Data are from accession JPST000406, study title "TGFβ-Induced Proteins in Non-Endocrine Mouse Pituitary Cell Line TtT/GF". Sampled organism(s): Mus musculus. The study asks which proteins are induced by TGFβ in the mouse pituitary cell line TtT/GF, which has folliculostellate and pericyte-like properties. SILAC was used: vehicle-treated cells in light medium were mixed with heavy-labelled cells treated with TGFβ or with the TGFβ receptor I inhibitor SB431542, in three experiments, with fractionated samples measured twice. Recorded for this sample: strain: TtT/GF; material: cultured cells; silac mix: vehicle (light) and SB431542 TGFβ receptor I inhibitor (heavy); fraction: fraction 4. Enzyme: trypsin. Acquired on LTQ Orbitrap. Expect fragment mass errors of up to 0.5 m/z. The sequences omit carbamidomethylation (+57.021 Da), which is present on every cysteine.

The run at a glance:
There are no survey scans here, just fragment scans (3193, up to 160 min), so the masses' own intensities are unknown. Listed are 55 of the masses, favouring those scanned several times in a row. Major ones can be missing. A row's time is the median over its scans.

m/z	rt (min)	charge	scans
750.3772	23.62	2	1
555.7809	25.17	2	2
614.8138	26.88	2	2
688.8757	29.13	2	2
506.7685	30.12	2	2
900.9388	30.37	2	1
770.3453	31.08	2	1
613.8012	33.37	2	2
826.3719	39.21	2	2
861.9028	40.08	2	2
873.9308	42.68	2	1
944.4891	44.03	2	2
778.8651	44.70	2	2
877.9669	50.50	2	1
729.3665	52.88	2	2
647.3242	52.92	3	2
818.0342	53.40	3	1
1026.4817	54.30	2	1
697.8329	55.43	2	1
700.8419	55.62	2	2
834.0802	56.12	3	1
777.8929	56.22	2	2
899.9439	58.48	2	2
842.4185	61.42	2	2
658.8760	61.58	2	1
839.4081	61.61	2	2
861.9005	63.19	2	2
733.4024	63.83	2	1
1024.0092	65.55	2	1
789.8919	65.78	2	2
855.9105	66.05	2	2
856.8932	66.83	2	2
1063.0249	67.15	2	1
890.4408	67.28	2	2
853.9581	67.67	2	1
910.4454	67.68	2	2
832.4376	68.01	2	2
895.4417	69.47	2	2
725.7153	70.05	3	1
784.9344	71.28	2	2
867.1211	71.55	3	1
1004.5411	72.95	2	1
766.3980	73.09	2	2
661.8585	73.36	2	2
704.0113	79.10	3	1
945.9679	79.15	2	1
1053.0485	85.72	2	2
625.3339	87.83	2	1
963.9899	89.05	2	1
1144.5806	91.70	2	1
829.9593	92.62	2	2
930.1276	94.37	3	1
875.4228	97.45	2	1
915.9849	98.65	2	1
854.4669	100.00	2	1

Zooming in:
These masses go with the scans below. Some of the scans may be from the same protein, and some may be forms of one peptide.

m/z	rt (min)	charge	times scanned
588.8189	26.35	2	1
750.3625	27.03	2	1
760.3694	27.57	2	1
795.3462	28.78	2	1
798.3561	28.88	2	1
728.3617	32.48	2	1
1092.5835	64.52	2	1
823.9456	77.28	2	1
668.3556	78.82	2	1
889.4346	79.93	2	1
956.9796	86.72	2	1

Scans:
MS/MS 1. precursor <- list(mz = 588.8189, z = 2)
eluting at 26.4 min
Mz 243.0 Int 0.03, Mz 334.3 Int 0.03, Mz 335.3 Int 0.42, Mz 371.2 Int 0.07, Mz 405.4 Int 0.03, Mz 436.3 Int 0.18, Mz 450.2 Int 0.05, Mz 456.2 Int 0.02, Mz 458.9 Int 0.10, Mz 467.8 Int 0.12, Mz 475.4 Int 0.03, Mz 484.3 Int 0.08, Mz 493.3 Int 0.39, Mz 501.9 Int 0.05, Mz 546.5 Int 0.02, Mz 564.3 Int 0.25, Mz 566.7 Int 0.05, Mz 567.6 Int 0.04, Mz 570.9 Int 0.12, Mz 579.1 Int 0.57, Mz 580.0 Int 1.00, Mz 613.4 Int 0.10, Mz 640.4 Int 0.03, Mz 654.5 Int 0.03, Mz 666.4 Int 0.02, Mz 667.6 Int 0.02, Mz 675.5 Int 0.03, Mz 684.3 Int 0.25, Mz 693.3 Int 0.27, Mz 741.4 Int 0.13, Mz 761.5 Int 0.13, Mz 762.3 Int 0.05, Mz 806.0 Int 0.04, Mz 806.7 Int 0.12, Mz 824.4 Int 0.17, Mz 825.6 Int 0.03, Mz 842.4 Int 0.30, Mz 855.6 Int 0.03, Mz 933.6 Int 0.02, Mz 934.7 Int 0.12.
What each peak is: y(3) +PGR[Label:13C(6)] at 335.3, y(4) +T at 436.3, y(5) +G at 493.3, y(6) +A at 564.3, y(7) +E at 693.3, y(9) +QI at 934.7, y(9) 2+ at 467.8, b(2) +IE at 243.0, b(3) +Q at 371.2, b(4) +I at 484.3, b(5) +E at 613.4, b(6) +A at 684.3, b(7) +G at 741.4, b(8) +T at 842.4, y(5)-H2O at 475.4, y(6)-H2O at 546.5, y(9)-H2O 2+ at 458.9, b(6)-H2O at 666.4, b(8)-H2O at 824.4, prec-H2O 2+ at 580.0
Suggested sequence: IEQIEAGTPGR[Label:13C(6)]
Estimated confidence: 0.99
Source protein: Thioredoxin reductase 1, cytoplasmic (Txnrd1, Q9JMH6)

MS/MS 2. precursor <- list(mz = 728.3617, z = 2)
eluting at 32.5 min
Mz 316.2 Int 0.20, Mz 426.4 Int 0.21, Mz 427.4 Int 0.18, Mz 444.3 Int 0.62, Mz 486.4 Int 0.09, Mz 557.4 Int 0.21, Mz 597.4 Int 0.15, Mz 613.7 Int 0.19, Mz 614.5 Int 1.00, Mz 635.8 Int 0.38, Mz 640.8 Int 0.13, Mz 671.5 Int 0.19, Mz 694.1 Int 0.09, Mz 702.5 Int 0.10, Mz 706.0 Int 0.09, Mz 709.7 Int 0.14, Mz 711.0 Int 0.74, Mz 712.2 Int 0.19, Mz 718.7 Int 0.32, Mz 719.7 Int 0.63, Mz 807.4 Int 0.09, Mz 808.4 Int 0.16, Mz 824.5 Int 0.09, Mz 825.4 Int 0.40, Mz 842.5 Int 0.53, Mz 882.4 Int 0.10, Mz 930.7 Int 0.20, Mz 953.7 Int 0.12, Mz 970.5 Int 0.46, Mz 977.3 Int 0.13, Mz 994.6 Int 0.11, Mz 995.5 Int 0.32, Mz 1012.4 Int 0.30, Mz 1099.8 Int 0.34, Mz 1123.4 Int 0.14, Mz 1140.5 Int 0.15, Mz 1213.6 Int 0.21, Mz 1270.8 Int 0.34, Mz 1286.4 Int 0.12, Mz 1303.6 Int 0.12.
What each peak is: y(2) +YK[Label:13C(6)] at 316.2, y(3) +Q at 444.3, y(4) +I at 557.4, y(5) +G at 614.5, y(7) +DL at 842.5, y(8) +Q at 970.5, y(9) +E at 1099.8, y(10) +N at 1213.6, y(11) +G at 1270.8, y(11) 2+ at 635.8, y(12) 2+ +A at 671.5, b(5) at 486.4, b(10) at 1012.4, b(11) +Q at 1140.5, b(12) +Y at 1303.6, y(3)-H2O at 426.4, b(9)-NH3 at 882.4, b(10)-H2O at 994.6, b(10)-NH3 at 995.5, b(11)-NH3 at 1123.4, y(5)-NH3 or b(6)-NH3 at 597.4, y(7)-H2O or b(8)-H2O at 824.5, b(8)-NH3 or y(7)-NH3 at 825.4, prec-H2O 2+ at 719.7
Suggested sequence: NAGNEQDLGIQYK[Label:13C(6)]
Estimated confidence: 0.99
Source protein: Catenin alpha-1 (Ctnna1, P26231)

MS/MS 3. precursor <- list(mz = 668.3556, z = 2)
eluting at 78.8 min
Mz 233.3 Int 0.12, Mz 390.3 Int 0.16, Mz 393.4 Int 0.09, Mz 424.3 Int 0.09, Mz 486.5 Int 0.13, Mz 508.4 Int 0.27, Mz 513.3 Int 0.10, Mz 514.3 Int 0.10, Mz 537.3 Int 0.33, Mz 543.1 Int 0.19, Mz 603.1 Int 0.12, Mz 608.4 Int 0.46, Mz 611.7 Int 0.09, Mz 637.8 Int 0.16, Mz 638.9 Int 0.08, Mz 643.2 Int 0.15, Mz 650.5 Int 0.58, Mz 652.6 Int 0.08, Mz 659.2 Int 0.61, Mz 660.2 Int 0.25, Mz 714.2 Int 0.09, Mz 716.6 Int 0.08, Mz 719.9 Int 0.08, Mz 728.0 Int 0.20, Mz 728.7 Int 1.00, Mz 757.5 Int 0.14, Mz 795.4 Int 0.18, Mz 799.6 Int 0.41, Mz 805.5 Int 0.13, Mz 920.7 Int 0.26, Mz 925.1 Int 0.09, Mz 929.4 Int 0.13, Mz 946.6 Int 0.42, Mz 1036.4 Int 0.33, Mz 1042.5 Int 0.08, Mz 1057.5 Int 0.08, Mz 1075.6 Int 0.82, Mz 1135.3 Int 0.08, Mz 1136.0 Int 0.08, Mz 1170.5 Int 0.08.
What each peak is: y(3) +VLR[Label:13C(6)] at 393.4, y(4) +D at 508.4, y(6) +GY at 728.7, y(7) +A at 799.6, y(8) +F at 946.6, y(9) +E at 1075.6, b(3) +LFE at 390.3, b(4) +F at 537.3, b(5) +A at 608.4, b(9) at 1042.5, y(9)-H2O at 1057.5, y(10)-H2O 2+ at 603.1, a(2) at 233.3, prec-H2O 2+ at 659.2
Suggested sequence: LFEFAGYDVLR[Label:13C(6)]
Estimated confidence: 0.99
Source protein: Arginine--tRNA ligase, cytoplasmic (Rars1, Q9D0I9)

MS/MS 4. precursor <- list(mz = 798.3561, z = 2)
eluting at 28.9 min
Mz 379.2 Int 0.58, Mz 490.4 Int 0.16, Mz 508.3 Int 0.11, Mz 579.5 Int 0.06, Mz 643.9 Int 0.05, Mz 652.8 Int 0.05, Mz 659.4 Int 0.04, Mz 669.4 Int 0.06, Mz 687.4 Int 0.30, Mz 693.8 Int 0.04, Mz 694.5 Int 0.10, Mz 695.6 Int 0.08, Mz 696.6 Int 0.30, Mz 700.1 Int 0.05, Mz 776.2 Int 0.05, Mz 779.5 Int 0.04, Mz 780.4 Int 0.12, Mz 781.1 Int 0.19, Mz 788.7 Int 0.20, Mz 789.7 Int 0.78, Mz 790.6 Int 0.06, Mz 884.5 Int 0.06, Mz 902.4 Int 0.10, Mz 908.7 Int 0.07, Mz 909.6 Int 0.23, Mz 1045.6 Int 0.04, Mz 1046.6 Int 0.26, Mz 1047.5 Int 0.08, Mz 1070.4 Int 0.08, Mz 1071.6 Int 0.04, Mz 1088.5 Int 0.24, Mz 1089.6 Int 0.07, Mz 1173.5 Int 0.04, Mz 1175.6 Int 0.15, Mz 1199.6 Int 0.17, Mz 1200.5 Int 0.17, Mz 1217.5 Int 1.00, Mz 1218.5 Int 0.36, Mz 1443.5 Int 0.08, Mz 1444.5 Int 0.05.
What each peak is: y(3) +PEK[Label:13C(6)] at 379.2, y(4) +E at 508.3, y(5) +W at 694.5, y(7) +NT at 909.6, y(8) +H at 1046.6, y(9) +E at 1175.6, y(10) 2+ +E at 652.8, y(11) 2+ +S at 696.6, b(8) at 902.4, b(9) +W at 1088.5, b(10) +E at 1217.5, b(12) +PE at 1443.5, y(4)-H2O at 490.4, y(9)-H2O 2+ at 579.5, y(10)-H2O 2+ at 643.9, b(6)-H2O at 669.4, b(8)-H2O at 884.5, b(9)-H2O at 1070.4, b(10)-H2O at 1199.6, a(6) at 659.4, b(6) or y(11)-H2O 2+ at 687.4, prec-H2O 2+ at 789.7, y(8) isotope at 1047.5, b(9) isotope at 1089.6, b(10) isotope at 1218.5, b(12) isotope at 1444.5
Suggested sequence: GFSEEHNTWEPEK[Label:13C(6)]
Estimated confidence: 0.99
Source protein: Chromobox protein homolog 5 (Cbx5, Q61686)

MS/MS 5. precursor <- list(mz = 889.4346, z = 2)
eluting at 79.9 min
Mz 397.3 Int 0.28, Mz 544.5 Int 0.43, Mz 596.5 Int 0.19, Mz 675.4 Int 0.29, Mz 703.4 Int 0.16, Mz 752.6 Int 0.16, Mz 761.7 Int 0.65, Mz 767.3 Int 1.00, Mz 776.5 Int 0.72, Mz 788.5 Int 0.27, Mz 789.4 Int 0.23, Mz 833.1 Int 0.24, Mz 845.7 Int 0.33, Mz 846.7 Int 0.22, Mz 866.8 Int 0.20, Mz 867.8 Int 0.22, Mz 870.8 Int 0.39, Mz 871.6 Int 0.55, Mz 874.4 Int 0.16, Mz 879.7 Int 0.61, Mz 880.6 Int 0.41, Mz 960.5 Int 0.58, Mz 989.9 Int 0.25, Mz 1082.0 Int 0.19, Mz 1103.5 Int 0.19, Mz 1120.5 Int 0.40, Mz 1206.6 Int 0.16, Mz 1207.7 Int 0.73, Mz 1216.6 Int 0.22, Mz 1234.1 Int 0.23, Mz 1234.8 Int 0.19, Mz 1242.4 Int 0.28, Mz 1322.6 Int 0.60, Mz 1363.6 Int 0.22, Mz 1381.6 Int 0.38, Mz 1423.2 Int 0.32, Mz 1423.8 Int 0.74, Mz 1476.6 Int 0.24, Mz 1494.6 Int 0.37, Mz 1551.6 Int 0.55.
What each peak is: y(3) +LMK[Label:13C(6)] at 397.3, y(4) +F at 544.5, y(5) +M at 675.4, y(6) +L at 788.5, y(8) +GD at 960.5, y(9) +C at 1120.5, y(10) +S at 1207.7, y(11) +D at 1322.6, y(12) +T at 1423.8, y(13) +A at 1494.6, y(14) +G at 1551.6, y(14) 2+ at 776.5, y(15) 2+ +I at 833.1, b(11) at 1103.5, b(13) +MF at 1381.6, y(12)-H2O 2+ at 703.4, b(12)-H2O at 1216.6, b(13)-H2O at 1363.6, b(14)-H2O or y(13)-H2O at 1476.6
Suggested sequence: IIGATDSCGDLMFLMK[Label:13C(6)]
Estimated confidence: 0.99
Source protein: Chromobox protein homolog 5 (Cbx5, Q61686)

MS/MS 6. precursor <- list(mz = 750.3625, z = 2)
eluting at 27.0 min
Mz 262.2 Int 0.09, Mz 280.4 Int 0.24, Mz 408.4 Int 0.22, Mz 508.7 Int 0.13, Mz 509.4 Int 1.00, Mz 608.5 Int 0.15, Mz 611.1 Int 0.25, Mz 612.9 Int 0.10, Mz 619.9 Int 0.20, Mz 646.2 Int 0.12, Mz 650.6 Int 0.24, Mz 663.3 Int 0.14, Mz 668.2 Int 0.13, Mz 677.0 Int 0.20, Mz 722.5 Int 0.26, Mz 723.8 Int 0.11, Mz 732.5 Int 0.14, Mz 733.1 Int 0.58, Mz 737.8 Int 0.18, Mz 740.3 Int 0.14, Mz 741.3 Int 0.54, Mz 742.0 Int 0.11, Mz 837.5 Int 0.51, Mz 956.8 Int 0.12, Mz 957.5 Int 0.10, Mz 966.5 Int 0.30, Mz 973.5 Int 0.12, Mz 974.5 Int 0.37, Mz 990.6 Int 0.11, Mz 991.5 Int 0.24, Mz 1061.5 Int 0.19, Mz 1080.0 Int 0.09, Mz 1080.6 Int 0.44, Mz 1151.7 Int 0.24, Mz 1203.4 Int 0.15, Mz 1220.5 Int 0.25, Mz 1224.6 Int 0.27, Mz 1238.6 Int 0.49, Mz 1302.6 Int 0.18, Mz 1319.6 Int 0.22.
What each peak is: y(2) +VR[Label:13C(6)] at 280.4, y(3) +Q at 408.4, y(4) +T at 509.4, y(5) +V at 608.5, y(6) +N at 722.5, y(7) +D at 837.5, y(8) +E at 966.5, y(9) +N at 1080.6, y(10) +A at 1151.7, y(11) +S at 1238.6, y(11) 2+ at 619.9, y(12) 2+ +N at 677.0, b(2) +FN at 262.2, b(6) at 663.3, b(9) +DNV at 991.5, b(11) +TQ at 1220.5, b(12) +V at 1319.6, b(6)-NH3 at 646.2, b(9)-H2O at 973.5, b(9)-NH3 at 974.5, b(12)-NH3 at 1302.6, prec-H2O 2+ at 741.3
Suggested sequence: FNSANEDNVTQVR[Label:13C(6)]
Estimated confidence: 0.99
Source protein: Catalase (Cat, P24270)

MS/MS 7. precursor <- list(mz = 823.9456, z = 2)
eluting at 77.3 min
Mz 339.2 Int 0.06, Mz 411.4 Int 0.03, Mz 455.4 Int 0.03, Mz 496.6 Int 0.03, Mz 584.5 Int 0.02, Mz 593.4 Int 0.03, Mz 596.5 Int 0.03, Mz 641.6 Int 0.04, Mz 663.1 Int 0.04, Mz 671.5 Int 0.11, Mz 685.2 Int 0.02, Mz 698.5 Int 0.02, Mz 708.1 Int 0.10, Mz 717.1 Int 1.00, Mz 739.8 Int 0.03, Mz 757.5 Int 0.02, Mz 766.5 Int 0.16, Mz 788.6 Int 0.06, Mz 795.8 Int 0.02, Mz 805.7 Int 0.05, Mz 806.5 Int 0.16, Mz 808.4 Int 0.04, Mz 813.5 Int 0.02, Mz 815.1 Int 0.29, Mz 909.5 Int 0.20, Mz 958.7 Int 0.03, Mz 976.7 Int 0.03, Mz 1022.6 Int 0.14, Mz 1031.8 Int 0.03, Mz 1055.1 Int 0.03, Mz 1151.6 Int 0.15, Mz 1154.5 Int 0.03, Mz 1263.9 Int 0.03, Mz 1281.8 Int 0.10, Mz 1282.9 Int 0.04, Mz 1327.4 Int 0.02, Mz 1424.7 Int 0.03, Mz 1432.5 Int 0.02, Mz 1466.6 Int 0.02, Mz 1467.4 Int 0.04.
What each peak is: y(5) at 671.5, y(6) +H at 808.4, y(7) +T at 909.5, y(7) 2+ at 455.4, y(8) +I at 1022.6, y(9) +E at 1151.6, y(12) 2+ +PAL at 717.1, y(13) 2+ +V at 766.5, b(9) at 976.7, b(13) at 1466.6, y(12)-H2O 2+ at 708.1, y(13)-H2O 2+ at 757.5, prec-H2O 2+ at 815.1
Suggested sequence: DVPALEITHTFLER[Label:13C(6)]
Estimated confidence: 0.99
Source protein: Amine oxidase [flavin-containing] A (Maoa, Q64133)

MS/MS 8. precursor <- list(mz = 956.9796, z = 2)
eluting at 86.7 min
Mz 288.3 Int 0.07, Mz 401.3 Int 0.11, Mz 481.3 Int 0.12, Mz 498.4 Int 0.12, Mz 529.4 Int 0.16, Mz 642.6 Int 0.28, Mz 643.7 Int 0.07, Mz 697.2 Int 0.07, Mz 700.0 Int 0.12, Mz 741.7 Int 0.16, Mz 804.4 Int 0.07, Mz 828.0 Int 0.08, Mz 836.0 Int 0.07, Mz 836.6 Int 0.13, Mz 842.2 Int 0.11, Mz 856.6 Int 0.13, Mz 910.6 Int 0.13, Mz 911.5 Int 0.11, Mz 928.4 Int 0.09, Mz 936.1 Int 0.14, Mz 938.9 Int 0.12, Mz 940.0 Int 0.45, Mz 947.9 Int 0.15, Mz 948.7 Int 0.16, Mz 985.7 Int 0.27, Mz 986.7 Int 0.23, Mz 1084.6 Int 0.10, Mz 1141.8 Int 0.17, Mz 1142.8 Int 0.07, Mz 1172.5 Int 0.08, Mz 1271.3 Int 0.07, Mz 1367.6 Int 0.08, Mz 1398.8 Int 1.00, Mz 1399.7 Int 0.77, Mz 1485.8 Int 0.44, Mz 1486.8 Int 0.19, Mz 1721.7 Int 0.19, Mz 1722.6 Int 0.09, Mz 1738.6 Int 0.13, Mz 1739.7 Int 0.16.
What each peak is: y(2) +LR at 288.3, y(3) +L at 401.3, y(4) +Q at 529.4, y(5) +L at 642.6, y(6) +V at 741.7, y(7) +D at 856.6, y(8) +E at 985.7, y(9) +V at 1084.6, y(10) +G at 1141.8, y(12) +PC at 1398.8, y(12) 2+ at 700.0, y(13) +S at 1485.8, y(15) 2+ +GQ at 836.0, b(10) at 928.4, b(12) +ED at 1172.5, b(13) +V at 1271.3, b(6)-NH3 at 498.4, b(10)-H2O at 910.6, b(14)-NH3 at 1367.6, b(17)-NH3 at 1721.7, prec-H2O 2+ at 947.9, y(5) isotope at 643.7, y(10) isotope at 1142.8, y(12) isotope at 1399.7, y(13) isotope at 1486.8, b(17)-NH3 isotope at 1722.6
Suggested sequence: AGNGQSPCGVEDVLQLLR
Estimated confidence: 0.99
Source protein: E3 ubiquitin-protein ligase HECTD1 (Hectd1, Q69ZR2)

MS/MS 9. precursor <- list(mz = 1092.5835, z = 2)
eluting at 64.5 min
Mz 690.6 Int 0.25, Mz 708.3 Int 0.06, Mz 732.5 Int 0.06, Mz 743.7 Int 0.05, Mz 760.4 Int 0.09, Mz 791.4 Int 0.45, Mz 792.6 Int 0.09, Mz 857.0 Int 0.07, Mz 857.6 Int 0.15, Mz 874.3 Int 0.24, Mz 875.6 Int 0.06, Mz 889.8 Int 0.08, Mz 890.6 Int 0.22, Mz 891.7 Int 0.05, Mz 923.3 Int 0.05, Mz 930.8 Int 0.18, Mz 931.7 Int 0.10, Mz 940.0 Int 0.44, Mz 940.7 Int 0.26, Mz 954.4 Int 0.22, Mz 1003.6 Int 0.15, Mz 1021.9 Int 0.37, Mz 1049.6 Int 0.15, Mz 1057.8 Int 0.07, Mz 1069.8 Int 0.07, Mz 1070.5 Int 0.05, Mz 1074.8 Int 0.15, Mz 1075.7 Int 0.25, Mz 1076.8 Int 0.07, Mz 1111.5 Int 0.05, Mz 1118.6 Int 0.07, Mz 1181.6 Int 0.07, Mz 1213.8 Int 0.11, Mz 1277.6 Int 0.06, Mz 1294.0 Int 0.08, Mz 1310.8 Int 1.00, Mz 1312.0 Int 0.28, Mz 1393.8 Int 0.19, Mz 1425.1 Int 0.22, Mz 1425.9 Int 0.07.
What each peak is: y(6) at 690.6, y(7) +T at 791.4, y(8) +V at 890.6, y(9) +I at 1003.6, y(11) +PL at 1213.8, y(12) +P at 1310.8, y(13) +N at 1425.1, y(17) 2+ at 940.0, y(18) 2+ +Y at 1021.9, b(7) at 760.4, b(8) +N at 874.3, b(11) +PPL at 1181.6, b(13) +IV at 1393.8, b(8)-NH3 at 857.6, b(9)-NH3 at 954.4, a(7) at 732.5, y(7) isotope at 792.6
Suggested sequence: AAYPDLENPPLIVTPSQQPK[Label:13C(6)]
Estimated confidence: 0.99
Source protein: Arginine--tRNA ligase, cytoplasmic (Rars1, Q9D0I9)

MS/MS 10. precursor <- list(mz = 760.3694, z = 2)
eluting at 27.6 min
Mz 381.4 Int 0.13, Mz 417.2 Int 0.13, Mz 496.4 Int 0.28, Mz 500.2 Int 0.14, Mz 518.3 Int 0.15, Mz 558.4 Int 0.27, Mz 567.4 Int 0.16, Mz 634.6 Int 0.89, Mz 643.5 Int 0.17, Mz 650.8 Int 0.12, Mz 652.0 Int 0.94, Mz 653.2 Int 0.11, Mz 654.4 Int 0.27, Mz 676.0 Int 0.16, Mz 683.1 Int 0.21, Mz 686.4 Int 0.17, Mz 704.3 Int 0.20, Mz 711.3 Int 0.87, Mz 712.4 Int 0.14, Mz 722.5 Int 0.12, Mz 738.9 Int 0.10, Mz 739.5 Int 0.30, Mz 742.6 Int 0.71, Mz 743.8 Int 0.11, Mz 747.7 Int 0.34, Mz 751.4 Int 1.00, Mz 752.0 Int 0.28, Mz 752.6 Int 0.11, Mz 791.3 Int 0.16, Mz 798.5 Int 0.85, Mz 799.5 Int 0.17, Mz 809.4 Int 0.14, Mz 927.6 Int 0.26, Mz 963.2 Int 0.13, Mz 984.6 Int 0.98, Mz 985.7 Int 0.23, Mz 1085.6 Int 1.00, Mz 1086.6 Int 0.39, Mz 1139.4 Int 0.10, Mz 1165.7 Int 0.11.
What each peak is: y(3) +TVR[Label:13C(6)] at 381.4, y(4) +D at 496.4, y(5) +A at 567.4, y(6) +S at 654.4, y(7) +G at 711.3, y(8) +S at 798.5, y(9) +E at 927.6, y(10) +G at 984.6, y(11) +T at 1085.6, y(13) 2+ +TV at 643.5, b(7) at 722.5, b(8) +S at 809.4, y(13)-H2O 2+ at 634.6, b(4)-H2O at 417.2, b(5)-H2O at 518.3, b(7)-H2O at 704.3, prec-H2O 2+ at 751.4, y(7) isotope at 712.4, y(8) isotope at 799.5, y(10) isotope at 985.7, y(11) isotope at 1086.6
Suggested sequence: FSTVTGESGSADTVR[Label:13C(6)]
Estimated confidence: 0.99
Source protein: Catalase (Cat, P24270)

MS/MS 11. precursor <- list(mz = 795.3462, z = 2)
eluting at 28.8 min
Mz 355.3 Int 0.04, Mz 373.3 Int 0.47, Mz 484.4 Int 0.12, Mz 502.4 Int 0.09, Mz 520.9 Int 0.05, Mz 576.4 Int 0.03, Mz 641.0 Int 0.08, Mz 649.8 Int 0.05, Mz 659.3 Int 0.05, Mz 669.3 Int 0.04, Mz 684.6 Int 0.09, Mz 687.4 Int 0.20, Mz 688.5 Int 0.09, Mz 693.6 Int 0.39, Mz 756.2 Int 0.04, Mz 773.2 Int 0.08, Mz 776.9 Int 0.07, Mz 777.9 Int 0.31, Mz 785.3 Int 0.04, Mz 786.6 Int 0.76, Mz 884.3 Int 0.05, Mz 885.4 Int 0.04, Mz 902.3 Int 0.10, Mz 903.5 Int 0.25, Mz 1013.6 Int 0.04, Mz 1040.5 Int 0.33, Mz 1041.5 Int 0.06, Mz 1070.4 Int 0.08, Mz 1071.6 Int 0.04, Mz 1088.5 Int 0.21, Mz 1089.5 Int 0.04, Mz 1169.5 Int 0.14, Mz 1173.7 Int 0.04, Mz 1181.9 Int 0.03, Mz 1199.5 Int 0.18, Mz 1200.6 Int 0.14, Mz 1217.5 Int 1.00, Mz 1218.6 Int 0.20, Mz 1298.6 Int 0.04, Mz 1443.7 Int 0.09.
Relative to scan 4, the neutral mass is about 6.02 Da lighter. Recurring here: scan 4's b(8), b(9), b(10) and b(12). Moved by the same mass: that scan's y(3) to 373.3, y(4) to 502.4, y(7) to 903.5, y(8) to 1040.5, y(9) to 1169.5.
What each peak is: y(3) +PEK at 373.3, y(4) +E at 502.4, y(7) +NTW at 903.5, y(8) +H at 1040.5, y(8) 2+ at 520.9, y(9) +E at 1169.5, y(10) +E at 1298.6, y(10) 2+ at 649.8, y(11) 2+ +S at 693.6, b(6) at 687.4, b(8) +NT at 902.3, b(9) +W at 1088.5, b(10) +E at 1217.5, b(12) +PE at 1443.7, y(3)-H2O at 355.3, y(4)-H2O at 484.4, y(9)-H2O 2+ at 576.4, y(10)-H2O 2+ at 641.0, y(11)-H2O 2+ at 684.6, b(6)-H2O at 669.3, b(8)-H2O at 884.3, b(9)-H2O at 1070.4, b(10)-H2O at 1199.5, a(6) at 659.3, prec-H2O 2+ at 786.6, y(8) isotope at 1041.5, b(9) isotope at 1089.5, b(10) isotope at 1218.6
Suggested sequence: GFSEEHNTWEPEK
Estimated confidence: 0.99
Source protein: Chromobox protein homolog 5 (Cbx5, Q61686)

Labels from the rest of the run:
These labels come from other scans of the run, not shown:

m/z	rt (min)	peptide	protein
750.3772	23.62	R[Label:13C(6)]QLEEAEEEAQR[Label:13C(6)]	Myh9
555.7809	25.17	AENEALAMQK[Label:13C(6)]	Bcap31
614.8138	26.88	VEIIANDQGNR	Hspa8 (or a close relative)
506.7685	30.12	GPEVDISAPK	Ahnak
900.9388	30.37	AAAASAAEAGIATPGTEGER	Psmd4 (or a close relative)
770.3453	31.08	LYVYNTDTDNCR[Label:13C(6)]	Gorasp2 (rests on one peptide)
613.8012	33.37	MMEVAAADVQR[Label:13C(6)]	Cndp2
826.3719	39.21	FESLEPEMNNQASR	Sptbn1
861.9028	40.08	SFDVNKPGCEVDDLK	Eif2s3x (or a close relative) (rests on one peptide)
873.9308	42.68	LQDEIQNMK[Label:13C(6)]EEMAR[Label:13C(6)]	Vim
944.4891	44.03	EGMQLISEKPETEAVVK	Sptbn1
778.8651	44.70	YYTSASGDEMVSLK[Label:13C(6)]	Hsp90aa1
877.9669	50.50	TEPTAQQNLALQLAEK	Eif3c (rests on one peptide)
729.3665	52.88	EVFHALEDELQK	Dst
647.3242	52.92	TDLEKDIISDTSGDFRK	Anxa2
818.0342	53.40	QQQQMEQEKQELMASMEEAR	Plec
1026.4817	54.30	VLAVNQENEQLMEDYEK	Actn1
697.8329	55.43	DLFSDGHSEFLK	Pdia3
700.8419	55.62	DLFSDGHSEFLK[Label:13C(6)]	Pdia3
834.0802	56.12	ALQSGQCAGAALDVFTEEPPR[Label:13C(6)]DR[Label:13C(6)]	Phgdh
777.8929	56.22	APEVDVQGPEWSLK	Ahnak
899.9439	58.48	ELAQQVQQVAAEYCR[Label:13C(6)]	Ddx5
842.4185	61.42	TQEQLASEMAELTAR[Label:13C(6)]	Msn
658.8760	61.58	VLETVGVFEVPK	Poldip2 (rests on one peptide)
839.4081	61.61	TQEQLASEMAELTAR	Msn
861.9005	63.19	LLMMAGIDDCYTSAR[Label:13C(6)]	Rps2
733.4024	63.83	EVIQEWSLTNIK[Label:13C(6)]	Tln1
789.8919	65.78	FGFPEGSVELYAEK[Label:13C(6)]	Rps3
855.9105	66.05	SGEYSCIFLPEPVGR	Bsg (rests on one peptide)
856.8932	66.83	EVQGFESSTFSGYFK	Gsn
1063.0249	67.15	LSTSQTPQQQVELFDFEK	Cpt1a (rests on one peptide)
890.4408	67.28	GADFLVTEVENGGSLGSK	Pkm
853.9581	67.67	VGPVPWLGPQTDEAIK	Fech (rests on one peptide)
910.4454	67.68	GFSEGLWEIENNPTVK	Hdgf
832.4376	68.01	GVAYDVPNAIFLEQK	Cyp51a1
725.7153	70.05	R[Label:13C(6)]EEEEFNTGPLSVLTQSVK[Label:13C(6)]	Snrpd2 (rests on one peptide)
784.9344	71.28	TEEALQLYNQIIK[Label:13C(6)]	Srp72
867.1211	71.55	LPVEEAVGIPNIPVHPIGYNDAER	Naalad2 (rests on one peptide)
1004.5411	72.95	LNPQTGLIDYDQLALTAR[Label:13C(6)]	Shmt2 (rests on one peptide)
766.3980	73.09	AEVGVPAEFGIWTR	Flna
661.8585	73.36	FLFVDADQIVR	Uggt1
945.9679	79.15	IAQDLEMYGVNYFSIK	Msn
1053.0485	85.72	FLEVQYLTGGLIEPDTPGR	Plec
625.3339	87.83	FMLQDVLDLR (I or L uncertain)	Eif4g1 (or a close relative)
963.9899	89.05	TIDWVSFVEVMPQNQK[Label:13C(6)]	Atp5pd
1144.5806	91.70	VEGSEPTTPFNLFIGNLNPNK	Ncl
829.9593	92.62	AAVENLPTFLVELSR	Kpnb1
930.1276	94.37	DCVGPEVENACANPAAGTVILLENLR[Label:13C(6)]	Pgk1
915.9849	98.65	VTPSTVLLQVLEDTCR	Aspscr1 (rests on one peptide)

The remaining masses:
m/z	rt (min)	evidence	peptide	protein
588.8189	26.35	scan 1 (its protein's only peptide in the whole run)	IEQIEAGTPGR[Label:13C(6)]	Txnrd1 (rests on one peptide)
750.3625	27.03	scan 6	FNSANEDNVTQVR[Label:13C(6)]	Cat
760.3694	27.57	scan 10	FSTVTGESGSADTVR[Label:13C(6)]	Cat
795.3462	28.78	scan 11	GFSEEHNTWEPEK	Cbx5
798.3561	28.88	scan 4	GFSEEHNTWEPEK[Label:13C(6)]	Cbx5
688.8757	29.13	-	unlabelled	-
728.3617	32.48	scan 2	NAGNEQDLGIQYK[Label:13C(6)]	Ctnna1
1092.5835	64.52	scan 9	AAYPDLENPPLIVTPSQQPK[Label:13C(6)]	Rars1
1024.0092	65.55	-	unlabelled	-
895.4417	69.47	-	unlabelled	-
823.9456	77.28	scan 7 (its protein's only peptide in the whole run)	DVPALEITHTFLER[Label:13C(6)]	Maoa (rests on one peptide)
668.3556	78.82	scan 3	LFEFAGYDVLR[Label:13C(6)]	Rars1
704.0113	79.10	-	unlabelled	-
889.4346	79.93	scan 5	IIGATDSCGDLMFLMK[Label:13C(6)]	Cbx5
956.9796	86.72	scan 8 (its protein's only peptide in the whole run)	AGNGQSPCGVEDVLQLLR	Hectd1 (rests on one peptide)
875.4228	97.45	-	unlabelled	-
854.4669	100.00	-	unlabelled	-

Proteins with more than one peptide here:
- Scans 3 and 9: 2 peptides of Arginine--tRNA ligase, cytoplasmic (Rars1, Q9D0I9). These scans cover residues 90-109 and 224-234 of its 660 residues.
- Scans 4, 5 and 11: 2 peptides of Chromobox protein homolog 5 (Cbx5, Q61686). These scans cover residues 43-55 and 126-141 of its 191 residues.
- Scans 6 and 10: 2 peptides of Catalase (Cat, P24270). These scans cover residues 113-127 and 432-444 of its 527 residues.